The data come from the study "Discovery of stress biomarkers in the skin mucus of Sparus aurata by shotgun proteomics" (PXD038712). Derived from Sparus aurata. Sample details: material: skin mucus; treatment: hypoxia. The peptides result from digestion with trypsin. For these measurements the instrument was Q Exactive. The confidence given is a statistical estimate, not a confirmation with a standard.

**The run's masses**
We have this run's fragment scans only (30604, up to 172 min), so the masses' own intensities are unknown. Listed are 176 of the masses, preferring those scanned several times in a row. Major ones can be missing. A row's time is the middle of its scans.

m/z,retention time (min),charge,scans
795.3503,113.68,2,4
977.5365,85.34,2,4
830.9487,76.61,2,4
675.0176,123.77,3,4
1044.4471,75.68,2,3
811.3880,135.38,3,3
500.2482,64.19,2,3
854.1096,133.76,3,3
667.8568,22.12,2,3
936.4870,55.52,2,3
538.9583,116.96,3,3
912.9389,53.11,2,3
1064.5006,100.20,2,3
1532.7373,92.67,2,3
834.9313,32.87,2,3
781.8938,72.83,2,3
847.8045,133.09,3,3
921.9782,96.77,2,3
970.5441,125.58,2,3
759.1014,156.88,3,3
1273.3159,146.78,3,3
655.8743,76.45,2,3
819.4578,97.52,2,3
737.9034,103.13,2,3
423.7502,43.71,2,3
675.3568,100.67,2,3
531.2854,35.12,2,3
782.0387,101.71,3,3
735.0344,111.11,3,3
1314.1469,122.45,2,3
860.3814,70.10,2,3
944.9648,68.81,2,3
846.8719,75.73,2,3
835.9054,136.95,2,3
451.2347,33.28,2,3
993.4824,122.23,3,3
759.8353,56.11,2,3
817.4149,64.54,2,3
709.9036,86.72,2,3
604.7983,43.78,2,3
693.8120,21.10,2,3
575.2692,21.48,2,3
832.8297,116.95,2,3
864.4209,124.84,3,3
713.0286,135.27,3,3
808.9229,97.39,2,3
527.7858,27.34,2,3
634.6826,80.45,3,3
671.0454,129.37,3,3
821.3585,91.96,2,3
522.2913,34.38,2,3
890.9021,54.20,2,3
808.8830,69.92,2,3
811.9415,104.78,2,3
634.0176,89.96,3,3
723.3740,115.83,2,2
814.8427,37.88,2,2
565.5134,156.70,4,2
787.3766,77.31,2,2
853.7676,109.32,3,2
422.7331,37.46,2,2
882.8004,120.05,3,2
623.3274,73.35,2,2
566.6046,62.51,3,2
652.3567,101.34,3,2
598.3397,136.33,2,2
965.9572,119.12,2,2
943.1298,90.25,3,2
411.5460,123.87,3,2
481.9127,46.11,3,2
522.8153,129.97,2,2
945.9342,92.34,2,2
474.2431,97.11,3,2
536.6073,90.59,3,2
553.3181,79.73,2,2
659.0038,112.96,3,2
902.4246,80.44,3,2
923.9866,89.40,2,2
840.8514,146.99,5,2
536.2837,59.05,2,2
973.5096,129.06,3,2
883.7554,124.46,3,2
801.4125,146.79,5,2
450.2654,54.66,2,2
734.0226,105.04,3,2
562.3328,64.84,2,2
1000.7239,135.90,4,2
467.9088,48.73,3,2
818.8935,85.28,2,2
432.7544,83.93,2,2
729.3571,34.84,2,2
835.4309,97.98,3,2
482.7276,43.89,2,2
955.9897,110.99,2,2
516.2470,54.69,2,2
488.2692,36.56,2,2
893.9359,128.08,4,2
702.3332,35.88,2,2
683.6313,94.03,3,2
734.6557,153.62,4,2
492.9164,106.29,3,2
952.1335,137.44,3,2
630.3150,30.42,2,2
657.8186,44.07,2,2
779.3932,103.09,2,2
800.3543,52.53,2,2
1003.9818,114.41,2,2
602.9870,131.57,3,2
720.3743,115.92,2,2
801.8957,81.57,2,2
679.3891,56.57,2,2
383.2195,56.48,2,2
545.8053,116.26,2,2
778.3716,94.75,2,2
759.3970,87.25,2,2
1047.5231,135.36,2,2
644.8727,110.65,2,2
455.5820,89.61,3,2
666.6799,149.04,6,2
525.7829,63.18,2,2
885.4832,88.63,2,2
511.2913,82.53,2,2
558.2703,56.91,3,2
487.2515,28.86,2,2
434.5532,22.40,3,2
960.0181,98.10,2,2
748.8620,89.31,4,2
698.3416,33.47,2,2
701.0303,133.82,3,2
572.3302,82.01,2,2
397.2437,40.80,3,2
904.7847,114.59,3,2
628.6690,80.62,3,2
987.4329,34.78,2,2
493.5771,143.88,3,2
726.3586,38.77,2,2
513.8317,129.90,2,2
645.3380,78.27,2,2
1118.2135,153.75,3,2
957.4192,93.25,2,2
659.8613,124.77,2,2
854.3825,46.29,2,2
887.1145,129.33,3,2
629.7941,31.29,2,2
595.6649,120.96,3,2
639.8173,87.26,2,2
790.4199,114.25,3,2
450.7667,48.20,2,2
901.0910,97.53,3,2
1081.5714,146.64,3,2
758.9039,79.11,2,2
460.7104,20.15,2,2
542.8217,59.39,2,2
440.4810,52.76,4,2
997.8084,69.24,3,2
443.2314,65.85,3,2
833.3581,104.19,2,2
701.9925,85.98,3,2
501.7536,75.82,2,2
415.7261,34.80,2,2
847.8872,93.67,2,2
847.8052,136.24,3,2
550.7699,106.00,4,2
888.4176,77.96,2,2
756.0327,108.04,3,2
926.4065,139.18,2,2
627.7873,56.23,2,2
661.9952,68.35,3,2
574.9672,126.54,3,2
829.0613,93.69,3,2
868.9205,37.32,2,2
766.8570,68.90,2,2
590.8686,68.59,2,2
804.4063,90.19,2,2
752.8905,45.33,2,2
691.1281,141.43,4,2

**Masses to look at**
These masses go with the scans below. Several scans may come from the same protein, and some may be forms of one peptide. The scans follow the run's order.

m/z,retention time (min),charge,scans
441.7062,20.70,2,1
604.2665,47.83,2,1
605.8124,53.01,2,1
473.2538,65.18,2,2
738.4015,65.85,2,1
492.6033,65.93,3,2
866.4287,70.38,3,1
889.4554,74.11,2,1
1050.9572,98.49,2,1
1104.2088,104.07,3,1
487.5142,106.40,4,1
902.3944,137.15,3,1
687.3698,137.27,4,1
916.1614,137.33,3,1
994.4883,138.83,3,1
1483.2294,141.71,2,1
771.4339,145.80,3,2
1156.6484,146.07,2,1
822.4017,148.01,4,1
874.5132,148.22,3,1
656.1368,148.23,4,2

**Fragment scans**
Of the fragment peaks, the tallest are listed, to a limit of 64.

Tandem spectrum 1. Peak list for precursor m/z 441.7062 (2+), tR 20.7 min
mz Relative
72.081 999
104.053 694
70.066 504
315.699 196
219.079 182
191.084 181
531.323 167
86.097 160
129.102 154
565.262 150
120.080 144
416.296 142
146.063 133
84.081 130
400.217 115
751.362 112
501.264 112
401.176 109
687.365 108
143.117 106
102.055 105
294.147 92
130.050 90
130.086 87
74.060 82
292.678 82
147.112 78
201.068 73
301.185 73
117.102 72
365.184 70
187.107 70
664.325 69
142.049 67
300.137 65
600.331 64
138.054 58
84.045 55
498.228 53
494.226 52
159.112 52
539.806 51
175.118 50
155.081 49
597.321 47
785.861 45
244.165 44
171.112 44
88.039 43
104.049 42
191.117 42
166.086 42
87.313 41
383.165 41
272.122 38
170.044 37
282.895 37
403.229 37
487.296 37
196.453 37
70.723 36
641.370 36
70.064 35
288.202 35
Peaks accounted for: 72.081 (imm V) | 104.053 (imm M) | 219.079 (b2) | 191.084 (a2) | 129.102 (y1-H2O) | 565.262 (y5) | 84.081 (imm K-NH3) | 751.362 (y7) | 501.264 (y5-CH4SO) | 687.365 (y7-CH4SO) | 143.117 (int(VA-CO)) | 102.055 (imm E) | 294.147 (y2) | 130.086 (y1-NH3) | 147.112 (y1) | 201.068 (b2-H2O) | 301.185 (y3-CH4SO) | 365.184 (y3) | 187.107 (int(SV)) | 664.325 (y6) | 300.137 (b3-H2O) | 600.331 (y6-CH4SO) | 84.045 (imm E-H2O) | 494.226 (y4) | 159.112 (int(SV-CO)) | 171.112 (int(VA)) | 272.122 (int(AEA))
Peptide call: MSVAEAM(+15.99)K
Match probability: 0.99
Source protein: Desmoplakin b (LOC115591463, A0A671W225)

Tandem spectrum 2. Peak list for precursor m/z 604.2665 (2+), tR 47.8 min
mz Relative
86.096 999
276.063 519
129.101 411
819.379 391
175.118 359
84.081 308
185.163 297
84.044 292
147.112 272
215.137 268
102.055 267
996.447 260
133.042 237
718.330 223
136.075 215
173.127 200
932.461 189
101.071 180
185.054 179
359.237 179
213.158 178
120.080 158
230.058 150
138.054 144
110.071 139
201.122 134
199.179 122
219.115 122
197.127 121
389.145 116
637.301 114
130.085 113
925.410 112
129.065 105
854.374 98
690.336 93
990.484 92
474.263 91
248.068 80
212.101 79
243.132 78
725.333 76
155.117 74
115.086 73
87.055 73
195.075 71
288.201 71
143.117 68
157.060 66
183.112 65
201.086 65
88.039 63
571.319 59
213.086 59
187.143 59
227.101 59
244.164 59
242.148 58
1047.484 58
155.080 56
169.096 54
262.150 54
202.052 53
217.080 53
Peaks accounted for: 86.096 (imm L/I) | 276.063 (b2) | 819.379 (y7) | 175.118 (y1) | 84.044 (imm E-H2O) | 102.055 (imm E) | 133.042 (a1) | 718.330 (y6) | 932.461 (y8) | 359.237 (y3) | 389.145 (b3) | 474.263 (y4) | 248.068 (a2) | 288.201 (y2) | 88.039 (imm D) | 1047.484 (y9)
Peptide call: C(+57.02)DLTDEDAIR
Match probability: 0.99
Source protein: Methionine adenosyltransferase 2 subunit beta (MAT2B, A0A671TSU7)

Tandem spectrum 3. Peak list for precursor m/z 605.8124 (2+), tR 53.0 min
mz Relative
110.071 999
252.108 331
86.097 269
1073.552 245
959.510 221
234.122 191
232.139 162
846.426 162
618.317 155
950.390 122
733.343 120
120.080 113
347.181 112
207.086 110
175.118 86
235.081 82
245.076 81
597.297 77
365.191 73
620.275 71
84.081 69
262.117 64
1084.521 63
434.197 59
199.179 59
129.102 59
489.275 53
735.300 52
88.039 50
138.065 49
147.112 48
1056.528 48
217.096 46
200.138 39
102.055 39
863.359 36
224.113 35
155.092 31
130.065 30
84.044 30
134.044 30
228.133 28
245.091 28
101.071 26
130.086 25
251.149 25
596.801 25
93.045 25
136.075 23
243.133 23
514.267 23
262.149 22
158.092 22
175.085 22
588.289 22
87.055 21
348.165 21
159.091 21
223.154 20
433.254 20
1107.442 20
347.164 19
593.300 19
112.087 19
Peaks accounted for: 110.071 (imm H) | 252.108 (b2) | 86.097 (imm L/I) | 1073.552 (y9) | 959.510 (y8) | 846.426 (y7) | 618.317 (y5) | 733.343 (y6) | 347.181 (b3-H2O) | 175.118 (y1) | 235.081 (b2-NH3) | 245.076 (int(DE)) | 597.297 (p-NH3++) | 365.191 (b3) | 489.275 (y4) | 88.039 (imm D) | 1056.528 (y9-NH3) | 200.138 (int(NL-CO)) | 102.055 (imm E) | 224.113 (a2) | 84.044 (imm E-H2O) | 228.133 (int(NL)) | 596.801 (p-H2O++) | 262.149 (y2) | 158.092 (y1-NH3) | 87.055 (imm N) | 348.165 (b3-NH3) | 593.300 (b5) | 112.087 (imm R-NH3)
Peptide call: HNLLDENLSR
Match probability: 0.99
Source protein: Desmoplakin b (LOC115591463, A0A671W225)

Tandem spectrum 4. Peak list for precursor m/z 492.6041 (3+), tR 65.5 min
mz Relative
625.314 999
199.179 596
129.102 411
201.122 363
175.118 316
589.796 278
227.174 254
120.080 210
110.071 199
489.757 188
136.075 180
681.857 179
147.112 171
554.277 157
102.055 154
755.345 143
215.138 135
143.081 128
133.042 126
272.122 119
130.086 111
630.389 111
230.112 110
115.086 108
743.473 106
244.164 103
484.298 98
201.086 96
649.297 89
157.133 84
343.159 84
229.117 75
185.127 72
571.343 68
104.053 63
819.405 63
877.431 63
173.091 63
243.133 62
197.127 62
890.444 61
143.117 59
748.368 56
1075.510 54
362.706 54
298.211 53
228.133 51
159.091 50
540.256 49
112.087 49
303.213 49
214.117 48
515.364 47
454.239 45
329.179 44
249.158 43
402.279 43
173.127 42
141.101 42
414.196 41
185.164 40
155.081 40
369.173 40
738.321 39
Peaks accounted for: 625.314 (y12++) | 199.179 (a2) | 175.118 (y1) | 589.796 (y11++) | 227.174 (b2) | 489.757 (y9++) | 136.075 (imm Y) | 681.857 (y13++) | 554.277 (y10++) | 102.055 (imm E) | 143.081 (int(AA)) | 272.122 (int(AAE)) | 115.086 (int(AA-CO)) | 201.086 (int(AE)) | 649.297 (y5-NH3) | 157.133 (int(LA-CO)) | 343.159 (int(AAEA)) | 185.127 (int(LA)) | 819.405 (y7-NH3) | 173.091 (int(AE-CO)) | 890.444 (y8-NH3) | 748.368 (y6-NH3) | 298.211 (b3) | 228.133 (int(AVG)) | 112.087 (imm R-NH3) | 214.117 (int(AAA)) | 454.239 (y8++)
Peptide call: LLAAEAAAVGYRDR
Match probability: 0.99
Source protein: Desmoplakin b (LOC115591463, A0A671W225)

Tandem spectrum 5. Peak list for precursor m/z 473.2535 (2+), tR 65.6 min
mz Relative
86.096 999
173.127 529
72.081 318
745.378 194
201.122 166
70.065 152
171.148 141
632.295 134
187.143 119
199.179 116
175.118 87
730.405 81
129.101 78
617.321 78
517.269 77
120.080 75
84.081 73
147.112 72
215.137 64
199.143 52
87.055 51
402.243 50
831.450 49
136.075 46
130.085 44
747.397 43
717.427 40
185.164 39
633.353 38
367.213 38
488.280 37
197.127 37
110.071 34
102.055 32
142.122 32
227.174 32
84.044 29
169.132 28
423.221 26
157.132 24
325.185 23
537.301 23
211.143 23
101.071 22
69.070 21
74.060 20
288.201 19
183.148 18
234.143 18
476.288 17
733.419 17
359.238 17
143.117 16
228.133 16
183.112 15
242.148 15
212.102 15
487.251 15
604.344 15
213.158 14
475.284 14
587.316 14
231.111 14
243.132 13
Peaks accounted for: 86.096 (imm L/I) | 173.127 (a2) | 745.378 (y6) | 201.122 (b2) | 632.295 (y5) | 199.179 (int(LL-CO)) | 175.118 (y1) | 517.269 (y4) | 87.055 (imm N) | 402.243 (y3) | 227.174 (int(LL)) | 288.201 (y2) | 228.133 (int(NL)) | 183.112 (b2-H2O)
Peptide call: SLLDDNLR
Match probability: 0.99
Source protein: Desmoplakin b (LOC115591463, A0A671W225)

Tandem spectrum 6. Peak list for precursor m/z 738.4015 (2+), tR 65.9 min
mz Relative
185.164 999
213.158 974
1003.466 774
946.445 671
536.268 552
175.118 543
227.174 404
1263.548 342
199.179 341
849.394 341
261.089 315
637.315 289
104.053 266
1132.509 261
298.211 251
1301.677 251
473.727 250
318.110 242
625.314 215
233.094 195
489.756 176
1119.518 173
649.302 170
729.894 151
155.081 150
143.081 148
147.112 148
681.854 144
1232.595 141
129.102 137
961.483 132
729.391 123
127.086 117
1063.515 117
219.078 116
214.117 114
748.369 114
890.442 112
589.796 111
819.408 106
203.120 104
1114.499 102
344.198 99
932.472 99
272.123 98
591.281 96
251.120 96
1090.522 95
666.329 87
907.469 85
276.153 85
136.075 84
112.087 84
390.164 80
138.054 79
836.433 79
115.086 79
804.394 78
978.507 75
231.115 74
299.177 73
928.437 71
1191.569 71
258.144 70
The same neutral mass as scan 4, in a different charge state and at about the same time. Recurring here: scan 4's b2, b3, y1, y9++, y11++, y12++ and y13++.
Peaks accounted for: 175.118 (y1) | 227.174 (b2) | 199.179 (a2) | 298.211 (b3) | 1301.677 (b13) | 625.314 (y12++) | 489.756 (y9++) | 649.302 (y5-NH3) | 729.894 (p-H2O++ 13C) | 681.854 (y13++) | 1232.595 (y12-NH3) | 961.483 (y9-NH3) | 729.391 (p-H2O++) | 214.117 (int(AAA)) | 748.369 (y6-NH3) | 890.442 (y8-NH3) | 589.796 (y11++) | 819.408 (y7-NH3) | 272.123 (int(AAE)) | 1090.522 (y10-NH3) | 666.329 (y5) | 907.469 (y8) | 136.075 (imm Y) | 112.087 (imm R-NH3) | 836.433 (y7) | 978.507 (y9)
Peptide call: LLAAEAAAVGYRDR
Match probability: 0.99
Source protein: Desmoplakin b (LOC115591463, A0A671W225)
Another precursor seems to contribute: IVMEGPPDTPYEK (2+, m/z 738.36): 147.112 (y1) | 213.158 (b2) | 276.153 (y2) | 344.198 (b3) | 536.268 (y4) | 637.315 (y5) | 849.394 (y7) | 946.445 (y8) | 1003.466 (y9) | 1132.509 (y10) | 1263.548 (y11)

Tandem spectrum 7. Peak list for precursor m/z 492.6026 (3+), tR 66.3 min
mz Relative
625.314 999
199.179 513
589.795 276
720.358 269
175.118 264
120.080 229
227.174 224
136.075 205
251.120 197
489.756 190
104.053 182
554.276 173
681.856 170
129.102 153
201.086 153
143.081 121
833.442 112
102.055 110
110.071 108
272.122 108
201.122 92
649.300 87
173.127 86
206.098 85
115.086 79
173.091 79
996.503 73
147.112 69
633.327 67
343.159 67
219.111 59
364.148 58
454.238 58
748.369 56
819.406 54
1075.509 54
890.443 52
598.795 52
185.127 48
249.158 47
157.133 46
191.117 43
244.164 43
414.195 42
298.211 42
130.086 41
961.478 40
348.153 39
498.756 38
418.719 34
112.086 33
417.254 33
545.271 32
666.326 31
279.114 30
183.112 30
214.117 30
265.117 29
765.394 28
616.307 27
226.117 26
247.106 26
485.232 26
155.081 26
Same neutral mass as scan 6, in a different charge state and at about the same time. Recurring here: scan 6's b2, b3, y1, y5, y9++, y11++, y12++ and y13++.
Peaks accounted for: 625.314 (y12++) | 199.179 (a2) | 589.795 (y11++) | 175.118 (y1) | 227.174 (b2) | 136.075 (imm Y) | 489.756 (y9++) | 554.276 (y10++) | 681.856 (y13++) | 201.086 (int(AE)) | 143.081 (int(AA)) | 102.055 (imm E) | 272.122 (int(AAE)) | 649.300 (y5-NH3) | 115.086 (int(AA-CO)) | 173.091 (int(AE-CO)) | 343.159 (int(AAEA)) | 454.238 (y8++) | 748.369 (y6-NH3) | 819.406 (y7-NH3) | 890.443 (y8-NH3) | 185.127 (int(LA)) | 157.133 (int(LA-CO)) | 298.211 (b3) | 961.478 (y9-NH3) | 418.719 (y7++) | 112.086 (imm R-NH3) | 545.271 (y10-H2O++) | 666.326 (y5) | 214.117 (int(AAA)) | 765.394 (y6) | 616.307 (y12-H2O++)
Peptide call: LLAAEAAAVGYRDR
Match probability: 0.99
Source protein: Desmoplakin b (LOC115591463, A0A671W225)

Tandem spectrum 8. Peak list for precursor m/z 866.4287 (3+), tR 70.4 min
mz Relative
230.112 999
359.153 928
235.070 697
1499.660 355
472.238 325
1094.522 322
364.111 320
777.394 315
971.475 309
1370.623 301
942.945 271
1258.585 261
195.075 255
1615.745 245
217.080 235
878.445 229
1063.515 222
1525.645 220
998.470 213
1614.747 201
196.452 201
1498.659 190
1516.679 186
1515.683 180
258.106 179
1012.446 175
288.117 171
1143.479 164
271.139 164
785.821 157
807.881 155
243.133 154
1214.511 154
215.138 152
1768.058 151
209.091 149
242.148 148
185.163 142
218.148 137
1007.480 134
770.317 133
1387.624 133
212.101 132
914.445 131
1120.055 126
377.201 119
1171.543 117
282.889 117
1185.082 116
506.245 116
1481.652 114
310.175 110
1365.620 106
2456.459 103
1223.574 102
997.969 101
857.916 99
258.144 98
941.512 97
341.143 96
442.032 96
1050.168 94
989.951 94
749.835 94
Peaks accounted for: 230.112 (b2) | 359.153 (b3) | 472.238 (b4) | 777.394 (y7) | 971.475 (y9) | 942.945 (y18++) | 1258.585 (y12) | 1615.745 (y15 13C) | 217.080 (int(ES)) | 1063.515 (y20++) | 998.470 (y19-NH3++) | 1614.747 (y15) | 1498.659 (y14-NH3) | 1516.679 (y14 13C) | 1515.683 (y14) | 258.106 (int(QE)) | 288.117 (int(ESA)) | 271.139 (int(GNV)) | 807.881 (y15++) | 243.133 (int(EI)) | 215.138 (int(TI)) | 242.148 (int(LQ)) | 1387.624 (y13) | 212.101 (b2-H2O) | 914.445 (y8) | 1120.055 (y21++) | 377.201 (y3) | 1171.543 (y11) | 506.245 (y4) | 997.969 (y19-H2O++) | 258.144 (y2-H2O) | 341.143 (b3-H2O) | 749.835 (y14-NH3++)
Peptide call: TQEILQGNVVQESAEGHGTIETEK
Match probability: 0.99
Source protein: Keratin 222 (KRT222, A0A671TPN9) (or a close relative)

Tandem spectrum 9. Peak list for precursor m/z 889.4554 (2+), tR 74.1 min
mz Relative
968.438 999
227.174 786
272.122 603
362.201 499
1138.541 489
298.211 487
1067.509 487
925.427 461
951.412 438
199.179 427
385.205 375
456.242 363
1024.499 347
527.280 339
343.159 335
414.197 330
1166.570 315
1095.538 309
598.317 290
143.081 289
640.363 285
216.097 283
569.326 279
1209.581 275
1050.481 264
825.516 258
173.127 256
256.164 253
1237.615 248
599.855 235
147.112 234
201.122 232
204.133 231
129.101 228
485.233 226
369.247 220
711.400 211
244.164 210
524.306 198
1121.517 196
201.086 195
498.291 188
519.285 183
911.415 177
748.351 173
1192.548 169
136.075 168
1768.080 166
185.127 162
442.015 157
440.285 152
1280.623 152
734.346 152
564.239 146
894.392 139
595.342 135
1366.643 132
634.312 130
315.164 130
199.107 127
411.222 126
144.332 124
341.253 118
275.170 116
Peaks accounted for: 968.438 (y9) | 227.174 (b2) | 272.122 (int(AAE)) | 362.201 (y4) | 1138.541 (y11) | 298.211 (b3) | 1067.509 (y10) | 951.412 (y9-NH3) | 199.179 (a2) | 385.205 (int(LAAE)) | 343.159 (int(AAEA)) | 143.081 (int(AA)) | 640.363 (b7) | 216.097 (int(SAG)) | 569.326 (b6) | 1209.581 (y12) | 1050.481 (y10-NH3) | 256.164 (int(LAA)) | 147.112 (y1) | 204.133 (y2) | 129.101 (y1-H2O) | 369.247 (b4) | 711.400 (b8) | 1121.517 (y11-NH3) | 201.086 (int(AE)) | 498.291 (b5) | 519.285 (y5) | 911.415 (y8) | 748.351 (y7) | 1192.548 (y12-NH3) | 136.075 (imm Y) | 185.127 (int(LA)) | 1280.623 (y13) | 894.392 (y8-NH3) | 634.312 (y6) | 341.253 (a4) | 275.170 (y3)
Peptide call: LLAAEAAAVGYNDR(+0.98)SAGK
Match probability: 0.90
Source protein: Desmoplakin b (LOC115591463, A0A671W225)

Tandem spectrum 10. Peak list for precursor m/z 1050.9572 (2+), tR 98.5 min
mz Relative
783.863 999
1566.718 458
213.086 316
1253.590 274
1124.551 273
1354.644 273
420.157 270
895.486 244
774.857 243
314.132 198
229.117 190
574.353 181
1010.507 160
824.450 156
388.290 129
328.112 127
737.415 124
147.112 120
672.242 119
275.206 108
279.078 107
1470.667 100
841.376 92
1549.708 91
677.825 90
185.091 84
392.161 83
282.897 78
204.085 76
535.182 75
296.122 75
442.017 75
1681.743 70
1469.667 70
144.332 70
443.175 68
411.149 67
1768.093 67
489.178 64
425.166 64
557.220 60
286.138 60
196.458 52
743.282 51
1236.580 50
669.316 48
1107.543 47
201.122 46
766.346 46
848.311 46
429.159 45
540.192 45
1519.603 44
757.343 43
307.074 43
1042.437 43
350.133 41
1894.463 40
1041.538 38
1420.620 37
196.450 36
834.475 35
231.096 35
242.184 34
Peaks accounted for: 783.863 (y14++) | 1566.718 (y14) | 213.086 (int(DP)) | 1253.590 (y11) | 1124.551 (y10) | 1354.644 (y12) | 420.157 (b3) | 895.486 (y8) | 774.857 (y14-H2O++) | 314.132 (int(PDT)) | 229.117 (int(LD)) | 574.353 (y5) | 1010.507 (y9) | 824.450 (y7) | 388.290 (y3) | 328.112 (int(DPD)) | 737.415 (y6) | 147.112 (y1) | 672.242 (int(PDTEND)) | 275.206 (y2) | 279.078 (a2) | 1470.667 (y13 13C) | 841.376 (y15++) | 677.825 (y12++) | 185.091 (int(DP-CO)) | 392.161 (a3) | 535.182 (b4) | 296.122 (int(PDT-H2O)) | 1681.743 (y15) | 1469.667 (y13) | 443.175 (int(PDTE)) | 557.220 (int(PDTEN)) | 669.316 (y12-NH3++) | 201.122 (int(LD-CO)) | 848.311 (b7) | 429.159 (int(DPDT)) | 307.074 (b2) | 1042.437 (p-NH3++) | 350.133 (int(YGE)) | 231.096 (int(TE)) | 242.184 (int(LK))
Peptide call: C(+39.99)YLDPDTENDASYGELKK
Match probability: 0.75
Source protein: Desmoplakin b (LOC115591463, A0A671W225), if the peptide is right

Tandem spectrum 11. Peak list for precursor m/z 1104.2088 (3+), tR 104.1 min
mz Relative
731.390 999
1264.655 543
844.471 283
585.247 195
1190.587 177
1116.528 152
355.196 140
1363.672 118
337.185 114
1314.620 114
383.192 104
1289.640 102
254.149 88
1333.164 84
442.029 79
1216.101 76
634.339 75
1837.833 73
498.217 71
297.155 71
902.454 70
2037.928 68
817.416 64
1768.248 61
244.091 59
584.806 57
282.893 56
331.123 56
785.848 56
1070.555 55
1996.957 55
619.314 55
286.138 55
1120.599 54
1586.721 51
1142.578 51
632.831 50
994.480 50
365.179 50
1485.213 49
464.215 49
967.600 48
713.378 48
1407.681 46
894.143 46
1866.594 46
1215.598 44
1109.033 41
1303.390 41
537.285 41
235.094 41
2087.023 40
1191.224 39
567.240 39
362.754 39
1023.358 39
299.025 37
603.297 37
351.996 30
Peaks accounted for: 1264.655 (y12) | 1190.587 (y23++) | 383.192 (int(SPTP)) | 1289.640 (y25++) | 254.149 (b3-H2O) | 1333.164 (y26++) | 498.217 (int(PLDGD)) | 902.454 (y8) | 1070.555 (y10) | 619.314 (int(PPVTSH)) | 286.138 (int(VAD)) | 632.831 (y12++) | 464.215 (y4) | 2087.023 (y20)
Peptide call: ATVADTSSPTPPVTSHPLDGDPPPAPELVMADK
Match probability: 0.90
Source protein: Huntingtin (HTT, A0A671YLK0)

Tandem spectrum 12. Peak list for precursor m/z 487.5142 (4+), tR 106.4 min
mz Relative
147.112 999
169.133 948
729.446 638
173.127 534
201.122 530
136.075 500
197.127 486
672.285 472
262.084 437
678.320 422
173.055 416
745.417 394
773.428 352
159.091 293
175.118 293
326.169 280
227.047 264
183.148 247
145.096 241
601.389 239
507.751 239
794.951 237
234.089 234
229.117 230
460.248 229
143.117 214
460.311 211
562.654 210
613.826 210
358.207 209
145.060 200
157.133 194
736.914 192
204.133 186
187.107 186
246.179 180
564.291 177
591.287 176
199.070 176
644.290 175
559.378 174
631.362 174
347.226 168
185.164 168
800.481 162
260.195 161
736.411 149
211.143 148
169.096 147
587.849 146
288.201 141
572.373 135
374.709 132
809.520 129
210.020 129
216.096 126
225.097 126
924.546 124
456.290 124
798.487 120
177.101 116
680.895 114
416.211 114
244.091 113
Peaks accounted for: 147.112 (y1) | 262.084 (b2) | 745.417 (y13++) | 326.169 (int(PVE)) | 794.951 (y14++) | 234.089 (a2) | 460.311 (y4) | 562.654 (y15+++) | 736.914 (y13-H2O++ 13C) | 246.179 (y2) | 559.378 (y5) | 631.362 (y11++) | 347.226 (y3) | 736.411 (y13-H2O++) | 587.849 (y10++) | 809.520 (y7) | 924.546 (y8) | 680.895 (y12++)
Peptide call: TC(+57.02)PVEVSHLDHLVLTVK
Match probability: 0.99
Source protein: Glyoxalase domain-containing protein 5 (GLOD5, A0A671W9D7)

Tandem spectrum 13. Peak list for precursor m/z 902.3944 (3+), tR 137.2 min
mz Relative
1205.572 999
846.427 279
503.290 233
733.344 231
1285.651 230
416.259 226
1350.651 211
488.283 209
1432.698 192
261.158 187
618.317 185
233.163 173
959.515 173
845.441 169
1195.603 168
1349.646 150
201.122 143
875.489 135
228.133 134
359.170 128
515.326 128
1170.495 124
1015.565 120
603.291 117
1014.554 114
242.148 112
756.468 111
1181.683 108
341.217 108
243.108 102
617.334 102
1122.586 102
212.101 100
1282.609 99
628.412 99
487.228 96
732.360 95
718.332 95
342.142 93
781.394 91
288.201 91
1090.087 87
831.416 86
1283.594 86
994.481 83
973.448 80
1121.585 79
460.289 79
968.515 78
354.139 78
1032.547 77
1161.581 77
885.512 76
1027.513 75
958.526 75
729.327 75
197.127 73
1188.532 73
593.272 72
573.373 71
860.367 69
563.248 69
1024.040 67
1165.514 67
Peaks accounted for: no ion series assigned
Peptide call: none found
Part of the spectrum fits: YGMQLAGYQNQVGMM(+15.99)EEQLVQLR (3+, m/z 901.43): 288.201 (y2) | 416.259 (y3) | 515.326 (y4) | 593.272 (b5) | 628.412 (y5) | 756.468 (y6) | 885.512 (y7) | 1014.554 (y8) | 1349.646 (y11)

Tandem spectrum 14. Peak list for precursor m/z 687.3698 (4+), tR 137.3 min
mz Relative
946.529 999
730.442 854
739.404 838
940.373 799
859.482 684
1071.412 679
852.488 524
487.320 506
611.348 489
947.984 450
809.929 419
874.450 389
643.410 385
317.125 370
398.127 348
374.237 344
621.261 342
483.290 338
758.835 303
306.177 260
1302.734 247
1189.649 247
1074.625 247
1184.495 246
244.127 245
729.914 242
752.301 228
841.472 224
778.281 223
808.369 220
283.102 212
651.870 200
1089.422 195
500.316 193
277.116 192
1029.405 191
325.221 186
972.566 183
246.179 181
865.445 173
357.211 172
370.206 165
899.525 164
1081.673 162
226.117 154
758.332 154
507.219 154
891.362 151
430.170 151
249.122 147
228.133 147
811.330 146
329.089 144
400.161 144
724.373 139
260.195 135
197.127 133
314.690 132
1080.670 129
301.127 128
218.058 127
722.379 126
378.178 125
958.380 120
Peaks accounted for: 946.529 (y8) | 739.404 (b7) | 852.488 (b8) | 487.320 (y4) | 611.348 (b6) | 947.984 (y16++) | 809.929 (y14++) | 874.450 (y15++) | 317.125 (int(C(+57.02)GV)) | 483.290 (b5) | 306.177 (b6++) | 1302.734 (y11) | 1189.649 (y10) | 1074.625 (y9) | 244.127 (int(DK)) | 729.914 (y13++) | 651.870 (y11++) | 277.116 (int(FE)) | 325.221 (b3) | 246.179 (y2) | 865.445 (y15-H2O++) | 357.211 (int(LDK)) | 370.206 (b7++) | 249.122 (int(TF)) | 197.127 (int(PV)) | 218.058 (int(C(+57.02)G)) | 722.379 (b7-NH3)
Peptide call: KPVSAQQLFEC(+57.02)GVLDKPTFNQLVK
Match probability: 0.95
Source protein: Desmoplakin b (LOC115591463, A0A671W225)
Another precursor seems to contribute: KC(+57.02)DEMGGIPYHINVVNYMNEC(+57.02)AK (4+, m/z 686.31): 378.178 (y3) | 507.219 (y4) | 621.261 (y5) | 752.301 (y6) | 778.281 (b7) | 891.362 (b8) | 1029.405 (y8)

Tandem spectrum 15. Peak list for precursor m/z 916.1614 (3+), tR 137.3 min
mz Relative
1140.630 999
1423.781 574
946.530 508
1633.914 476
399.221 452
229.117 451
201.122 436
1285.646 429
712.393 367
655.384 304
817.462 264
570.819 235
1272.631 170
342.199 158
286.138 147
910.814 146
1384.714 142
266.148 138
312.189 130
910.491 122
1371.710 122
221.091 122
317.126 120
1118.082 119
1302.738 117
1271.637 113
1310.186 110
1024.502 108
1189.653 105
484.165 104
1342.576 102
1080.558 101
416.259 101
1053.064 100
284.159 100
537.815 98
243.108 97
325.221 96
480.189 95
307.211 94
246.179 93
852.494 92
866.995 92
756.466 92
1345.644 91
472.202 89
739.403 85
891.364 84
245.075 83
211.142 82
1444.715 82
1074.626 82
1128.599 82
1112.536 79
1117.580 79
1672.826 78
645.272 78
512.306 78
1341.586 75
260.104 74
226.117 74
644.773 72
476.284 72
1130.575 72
The same neutral mass as scan 14, at another charge and at about the same time. The peaks in common include scan 14's b3, b7, b8, y2, y8, y9, y10 and y11.
Peaks accounted for: 946.530 (y8) | 1302.738 (y11) | 1189.653 (y10) | 537.815 (y9++) | 325.221 (b3) | 307.211 (b3-H2O) | 246.179 (y2) | 852.494 (b8) | 1345.644 (b12) | 739.403 (b7) | 1444.715 (b13) | 1074.626 (y9) | 1128.599 (b10) | 1672.826 (b15) | 1130.575 (b20++)
Peptide call: KPVSAQQLFEC(+57.02)GVLDKPTFNQLVK
Match probability: 0.90
Source protein: Desmoplakin b (LOC115591463, A0A671W225)
Another precursor seems to contribute: DLLGIEGAEDVPLPSVPSTSLPSRPAK (3+, m/z 915.83): 229.117 (b2) | 342.199 (b3) | 399.221 (b4) | 512.306 (b5) | 655.384 (y6) | 1112.536 (b11) | 1140.630 (y11) | 1423.781 (y14) | 1633.914 (y16)

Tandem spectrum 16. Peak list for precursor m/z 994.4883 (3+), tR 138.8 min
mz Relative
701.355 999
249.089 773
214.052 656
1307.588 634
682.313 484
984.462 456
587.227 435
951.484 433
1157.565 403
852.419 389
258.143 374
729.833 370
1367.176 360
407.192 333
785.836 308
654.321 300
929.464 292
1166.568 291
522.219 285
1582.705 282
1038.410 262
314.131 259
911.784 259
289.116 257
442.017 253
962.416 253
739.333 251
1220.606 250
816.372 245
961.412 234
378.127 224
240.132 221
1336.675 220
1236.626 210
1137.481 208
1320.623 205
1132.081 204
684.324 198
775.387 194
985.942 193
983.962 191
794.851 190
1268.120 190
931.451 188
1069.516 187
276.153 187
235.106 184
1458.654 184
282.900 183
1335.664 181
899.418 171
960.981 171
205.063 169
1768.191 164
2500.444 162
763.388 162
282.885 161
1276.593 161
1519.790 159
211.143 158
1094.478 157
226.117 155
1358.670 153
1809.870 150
Peaks accounted for: 701.355 (y6) | 249.089 (b2) | 587.227 (int(PTDSAD)) | 258.143 (y2-NH3) | 1367.176 (y26++) | 929.464 (y8) | 314.131 (int(PTD)) | 911.784 (y26+++) | 816.372 (y7) | 1236.626 (y11) | 1320.623 (y12-NH3) | 684.324 (y6-NH3) | 1268.120 (y24++) | 960.981 (y18++) | 1358.670 (y26-NH3++)
Peptide call: TM(+15.99)PTDSADLLLEAQAATGHIIDPTNNQK
Match probability: 0.90
Source protein: Desmoplakin b (LOC115591463, A0A671W225)

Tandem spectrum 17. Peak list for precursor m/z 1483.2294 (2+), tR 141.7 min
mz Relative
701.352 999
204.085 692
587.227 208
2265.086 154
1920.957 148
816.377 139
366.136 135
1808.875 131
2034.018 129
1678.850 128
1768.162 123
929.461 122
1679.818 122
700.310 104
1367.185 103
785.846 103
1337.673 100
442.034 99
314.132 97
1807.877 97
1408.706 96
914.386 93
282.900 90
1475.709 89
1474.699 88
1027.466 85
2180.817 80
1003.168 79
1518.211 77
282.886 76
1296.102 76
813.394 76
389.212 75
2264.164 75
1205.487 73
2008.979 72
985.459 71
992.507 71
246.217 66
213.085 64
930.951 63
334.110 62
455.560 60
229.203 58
Compared with scan 16, this peptide measures about 16.00 Da lighter. Recurring here: scan 16's y6, y7, y8 and y26++.
Peaks accounted for: 701.352 (y6) | 587.227 (int(PTDSAD)) | 2265.086 (b22) | 1920.957 (y18) | 816.377 (y7) | 1808.875 (y17 13C) | 1678.850 (y16) | 929.461 (y8) | 1367.185 (y26++) | 1337.673 (y12) | 314.132 (int(PTD)) | 1807.877 (y17) | 1408.706 (y13) | 914.386 (b9-H2O) | 1474.699 (p-NH3++) | 1027.466 (b10-H2O) | 389.212 (y3) | 213.085 (int(DP))
Peptide call: TMPTDSADLLLEAQAATGHIIDPTNNQK
Match probability: 0.90
Source protein: Desmoplakin b (LOC115591463, A0A671W225)

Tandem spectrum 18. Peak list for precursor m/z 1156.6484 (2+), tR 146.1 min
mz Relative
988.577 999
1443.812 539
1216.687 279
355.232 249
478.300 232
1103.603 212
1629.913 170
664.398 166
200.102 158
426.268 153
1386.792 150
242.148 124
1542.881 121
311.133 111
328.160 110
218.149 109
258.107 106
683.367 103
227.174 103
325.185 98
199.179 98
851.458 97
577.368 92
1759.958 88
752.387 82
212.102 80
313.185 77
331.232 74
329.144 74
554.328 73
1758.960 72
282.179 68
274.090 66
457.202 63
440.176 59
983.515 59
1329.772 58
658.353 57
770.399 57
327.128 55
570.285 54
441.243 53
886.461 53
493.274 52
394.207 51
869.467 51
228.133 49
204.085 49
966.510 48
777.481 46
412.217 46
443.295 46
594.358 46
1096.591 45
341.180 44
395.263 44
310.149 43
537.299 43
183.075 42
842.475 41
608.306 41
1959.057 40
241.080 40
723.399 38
Peaks accounted for: 988.577 (y9) | 1443.812 (y14) | 1216.687 (y11) | 355.232 (b3) | 478.300 (y4) | 1103.603 (y10) | 1629.913 (y16) | 664.398 (y6) | 200.102 (int(QA)) | 426.268 (b4) | 1386.792 (y13) | 242.148 (int(LQ)) | 1542.881 (y15) | 311.133 (int(AQE-H2O)) | 328.160 (int(QAQ)) | 218.149 (y2) | 258.107 (int(QE)) | 683.367 (b6) | 227.174 (b2) | 325.185 (int(PNL)) | 199.179 (a2) | 851.458 (b8-H2O) | 577.368 (y5) | 1759.958 (y17 13C) | 752.387 (b7-H2O) | 212.102 (int(PN)) | 313.185 (int(LQA)) | 331.232 (y3) | 329.144 (int(AQE)) | 554.328 (b5) | 1758.960 (y17) | 457.202 (int(QAQE)) | 983.515 (b10) | 1329.772 (y12) | 658.353 (int(PNLSVF)) | 770.399 (b7) | 327.128 (int(DPN)) | 441.243 (int(LQAQ)) | 869.467 (b8) | 228.133 (int(NL)) | 777.481 (y7) | 412.217 (int(PNLS)) | 1096.591 (b11) | 537.299 (b5-NH3)
Peptide call: LLQAQESVGGILDPNLSVFLAK
Match probability: 0.99
Source protein: Desmoplakin b (LOC115591463, A0A671W225)

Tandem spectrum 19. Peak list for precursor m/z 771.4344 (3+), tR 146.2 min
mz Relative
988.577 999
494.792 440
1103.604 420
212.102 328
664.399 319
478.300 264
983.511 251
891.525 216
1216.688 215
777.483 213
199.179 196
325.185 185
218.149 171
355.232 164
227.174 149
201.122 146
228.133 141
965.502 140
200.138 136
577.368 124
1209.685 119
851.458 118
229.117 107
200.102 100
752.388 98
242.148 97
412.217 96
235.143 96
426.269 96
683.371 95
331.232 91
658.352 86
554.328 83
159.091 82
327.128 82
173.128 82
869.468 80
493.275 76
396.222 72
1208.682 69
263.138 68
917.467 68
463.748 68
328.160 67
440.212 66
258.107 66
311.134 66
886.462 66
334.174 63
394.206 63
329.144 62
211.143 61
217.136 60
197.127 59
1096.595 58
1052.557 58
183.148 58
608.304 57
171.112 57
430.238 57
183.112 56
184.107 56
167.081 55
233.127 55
The same neutral mass as scan 18, in a different charge state and at about the same time. The peaks in common include that scan's y3, y4, y5, y6, y7, y9, y10 and y11.
Peaks accounted for: 988.577 (y9) | 494.792 (y9++) | 1103.604 (y10) | 212.102 (int(PN)) | 664.399 (y6) | 478.300 (y4) | 983.511 (b10) | 891.525 (y8) | 1216.688 (y11) | 777.483 (y7) | 199.179 (a2) | 325.185 (int(PNL)) | 218.149 (y2) | 355.232 (b3) | 227.174 (b2) | 201.122 (y2-NH3) | 228.133 (int(NL)) | 965.502 (b10-H2O) | 200.138 (y2-H2O) | 577.368 (y5) | 1209.685 (b12) | 851.458 (b8-H2O) | 229.117 (int(LD)) | 200.102 (int(QA)) | 752.388 (b7-H2O) | 242.148 (int(LQ)) | 412.217 (int(PNLS)) | 426.269 (b4) | 683.371 (b6) | 331.232 (y3) | 658.352 (int(PNLSVF)) | 554.328 (b5) | 327.128 (int(DPN)) | 869.468 (b8) | 328.160 (int(QAQ)) | 440.212 (int(LDPN)) | 258.107 (int(QE)) | 311.134 (int(AQE-H2O)) | 334.174 (int(SVF)) | 329.144 (int(AQE)) | 1096.595 (b11) | 171.112 (int(GI)) | 184.107 (int(PN-CO))
Peptide call: LLQAQESVGGILDPNLSVFLAK
Match probability: 0.99
Source protein: Desmoplakin b (LOC115591463, A0A671W225)

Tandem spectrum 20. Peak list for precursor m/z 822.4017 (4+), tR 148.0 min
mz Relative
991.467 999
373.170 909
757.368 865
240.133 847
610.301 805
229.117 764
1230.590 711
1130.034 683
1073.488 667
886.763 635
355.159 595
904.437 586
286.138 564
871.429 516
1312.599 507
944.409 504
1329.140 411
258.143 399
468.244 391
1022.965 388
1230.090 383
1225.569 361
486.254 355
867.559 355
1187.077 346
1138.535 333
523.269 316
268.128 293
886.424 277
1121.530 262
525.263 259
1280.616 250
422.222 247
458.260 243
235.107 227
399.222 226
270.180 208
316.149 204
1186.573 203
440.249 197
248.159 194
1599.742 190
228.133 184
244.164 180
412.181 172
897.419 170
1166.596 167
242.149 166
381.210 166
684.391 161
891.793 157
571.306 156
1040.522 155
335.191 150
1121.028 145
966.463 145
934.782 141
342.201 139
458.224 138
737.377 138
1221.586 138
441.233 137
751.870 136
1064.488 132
Peaks accounted for: 991.467 (y9) | 373.170 (b4) | 757.368 (y7) | 240.133 (b3-H2O) | 610.301 (y6) | 229.117 (int(LD)) | 1230.590 (y24++ 13C) | 1130.034 (y22++) | 1073.488 (y21++) | 886.763 (y26+++ 13C) | 355.159 (b4-H2O) | 904.437 (y8) | 286.138 (int(DLG)) | 1312.599 (y12) | 1329.140 (y26++) | 258.143 (b3) | 468.244 (b5-H2O) | 1022.965 (y20++) | 1230.090 (y24++) | 1225.569 (y11) | 486.254 (b5) | 1187.077 (y23++ 13C) | 1138.535 (y10) | 523.269 (y5) | 886.424 (y26+++) | 1121.530 (y22-H2O++ 13C) | 525.263 (b6-H2O) | 1280.616 (y25++) | 422.222 (y4) | 458.260 (a5) | 235.107 (int(SF)) | 399.222 (int(LDLG)) | 316.149 (int(SLD)) | 1186.573 (y23++) | 248.159 (y2) | 1599.742 (y15) | 897.419 (y17++) | 335.191 (y3) | 1121.028 (y22-H2O++) | 342.201 (int(LDL)) | 1221.586 (y24-NH3++) | 1064.488 (y21-H2O++)
Peptide call: GSLDLGSPTSILTGGHGHSSLSSFSFFSTSSTK
Match probability: 0.99
Source protein: Desmoplakin b (LOC115591463, A0A671W225)

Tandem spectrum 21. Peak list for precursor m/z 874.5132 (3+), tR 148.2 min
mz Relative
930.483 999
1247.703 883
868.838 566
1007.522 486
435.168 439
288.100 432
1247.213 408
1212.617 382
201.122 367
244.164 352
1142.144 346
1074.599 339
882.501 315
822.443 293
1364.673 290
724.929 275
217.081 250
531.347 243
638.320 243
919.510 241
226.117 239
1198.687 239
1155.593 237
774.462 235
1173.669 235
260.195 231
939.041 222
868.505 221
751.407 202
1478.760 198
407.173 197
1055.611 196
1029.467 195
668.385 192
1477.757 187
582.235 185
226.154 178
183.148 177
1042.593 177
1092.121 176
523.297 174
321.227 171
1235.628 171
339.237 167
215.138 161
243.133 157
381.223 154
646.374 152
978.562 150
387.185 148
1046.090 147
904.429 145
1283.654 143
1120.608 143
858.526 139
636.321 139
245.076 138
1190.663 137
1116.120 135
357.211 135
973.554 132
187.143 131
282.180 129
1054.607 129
Peaks accounted for: 868.838 (p-NH3+++) | 1247.213 (y23++) | 1142.144 (y21++) | 1074.599 (y10) | 882.501 (b16++) | 724.929 (b13++) | 531.347 (y5) | 1198.687 (y22++) | 774.462 (b14++) | 1173.669 (y11) | 260.195 (y2) | 939.041 (b17++) | 868.505 (p-H2O+++) | 668.385 (b12++) | 226.154 (b2) | 321.227 (b3-H2O) | 339.237 (b3) | 646.374 (y6) | 387.185 (int(DASL)) | 1046.090 (b19++) | 858.526 (y8) | 1116.120 (b21-H2O++) | 973.554 (y9) | 187.143 (y3++)
Peptide call: KPITVQGLRDQVLVTDLVDASLLK
Match probability: 0.99
Source protein: Desmoplakin b (LOC115591463, A0A671W225)

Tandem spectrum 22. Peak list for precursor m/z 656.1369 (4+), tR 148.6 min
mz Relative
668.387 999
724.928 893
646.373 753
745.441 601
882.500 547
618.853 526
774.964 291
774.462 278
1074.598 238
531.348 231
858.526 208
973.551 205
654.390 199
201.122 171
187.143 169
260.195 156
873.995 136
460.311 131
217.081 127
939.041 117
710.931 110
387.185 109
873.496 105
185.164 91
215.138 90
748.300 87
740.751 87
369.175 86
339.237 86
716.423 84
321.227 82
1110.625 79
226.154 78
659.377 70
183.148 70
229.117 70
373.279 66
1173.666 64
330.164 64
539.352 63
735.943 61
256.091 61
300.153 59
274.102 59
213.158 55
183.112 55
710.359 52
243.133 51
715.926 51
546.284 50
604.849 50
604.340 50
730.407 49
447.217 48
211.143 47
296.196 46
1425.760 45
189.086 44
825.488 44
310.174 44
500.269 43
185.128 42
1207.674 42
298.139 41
Same neutral mass as scan 21, at another charge and at about the same time. Recurring here: that scan's y2, y3++, y5, y6, y8, y9, y10 and y11.
Peaks accounted for: 668.387 (b12++) | 724.928 (b13++) | 646.373 (y6) | 745.441 (y7) | 882.500 (b16++) | 618.853 (b11++) | 774.964 (b14++ 13C) | 774.462 (b14++) | 1074.598 (y10) | 531.348 (y5) | 858.526 (y8) | 973.551 (y9) | 201.122 (int(TV)) | 187.143 (y3++) | 260.195 (y2) | 873.995 (b16-H2O++ 13C) | 460.311 (y4) | 217.081 (int(TD)) | 939.041 (b17++) | 387.185 (int(DASL)) | 873.496 (b16-H2O++) | 185.164 (int(VL-CO)) | 215.138 (int(IT)) | 339.237 (b3) | 716.423 (b13-H2O++ 13C) | 321.227 (b3-H2O) | 226.154 (b2) | 183.148 (int(PI-CO)) | 229.117 (int(DL)) | 373.279 (y3) | 1173.666 (y11) | 330.164 (int(TDL)) | 539.352 (b5) | 256.091 (int(DAS-H2O)) | 274.102 (int(DAS)) | 213.158 (int(VL)) | 183.112 (int(TV-H2O)) | 715.926 (b13-H2O++) | 211.143 (int(PI)) | 189.086 (int(TD-CO))
Peptide call: KPITVQGLRDQVLVTDLVDASLLK
Match probability: 0.99
Source protein: Desmoplakin b (LOC115591463, A0A671W225)

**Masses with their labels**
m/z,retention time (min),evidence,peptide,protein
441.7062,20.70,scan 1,MSVAEAM(+15.99)K,Desmoplakin b (A0A671W225)
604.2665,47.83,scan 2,C(+57.02)DLTDEDAIR,MAT2B
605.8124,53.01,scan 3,HNLLDENLSR,Desmoplakin b (A0A671W225)
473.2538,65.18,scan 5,SLLDDNLR,Desmoplakin b (A0A671W225)
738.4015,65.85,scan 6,LLAAEAAAVGYRDR,Desmoplakin b (A0A671W225)
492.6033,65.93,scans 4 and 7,LLAAEAAAVGYRDR,Desmoplakin b (A0A671W225)
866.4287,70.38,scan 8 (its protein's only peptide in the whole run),TQEILQGNVVQESAEGHGTIETEK,KRT222 (or a close relative) (rests on one peptide)
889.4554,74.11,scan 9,LLAAEAAAVGYNDR(+0.98)SAGK,Desmoplakin b (A0A671W225)
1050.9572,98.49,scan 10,C(+39.99)YLDPDTENDASYGELKK (uncertain),"Desmoplakin b (A0A671W225), if the peptide is right"
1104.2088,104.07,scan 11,ATVADTSSPTPPVTSHPLDGDPPPAPELVMADK,HTT
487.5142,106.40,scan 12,TC(+57.02)PVEVSHLDHLVLTVK,GLOD5
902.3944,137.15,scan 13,not assigned,-
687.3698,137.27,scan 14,KPVSAQQLFEC(+57.02)GVLDKPTFNQLVK,Desmoplakin b (A0A671W225)
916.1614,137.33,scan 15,KPVSAQQLFEC(+57.02)GVLDKPTFNQLVK,Desmoplakin b (A0A671W225)
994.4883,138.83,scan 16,TM(+15.99)PTDSADLLLEAQAATGHIIDPTNNQK,Desmoplakin b (A0A671W225)
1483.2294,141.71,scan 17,TMPTDSADLLLEAQAATGHIIDPTNNQK,Desmoplakin b (A0A671W225)
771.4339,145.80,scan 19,LLQAQESVGGILDPNLSVFLAK,Desmoplakin b (A0A671W225)
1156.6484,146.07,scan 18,LLQAQESVGGILDPNLSVFLAK,Desmoplakin b (A0A671W225)
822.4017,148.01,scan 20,GSLDLGSPTSILTGGHGHSSLSSFSFFSTSSTK,Desmoplakin b (A0A671W225)
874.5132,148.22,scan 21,KPITVQGLRDQVLVTDLVDASLLK,Desmoplakin b (A0A671W225)
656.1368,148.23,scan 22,KPITVQGLRDQVLVTDLVDASLLK,Desmoplakin b (A0A671W225)

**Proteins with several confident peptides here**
- Scans 1, 3, 4, 5, 6, 7, 9, 14, 15, 16, 17, 18, 19, 20, 21 and 22: 10 peptides of Desmoplakin b (LOC115591463, A0A671W225). These scans cover residues 2548-2565, 2586-2607, 2744-2771, 2921-2944, 3099-3108, 3520-3533, 3586-3593, 3880-3903, 4511-4518 and 4644-4676 of its 4676 residues. Scan 10 may belong here too.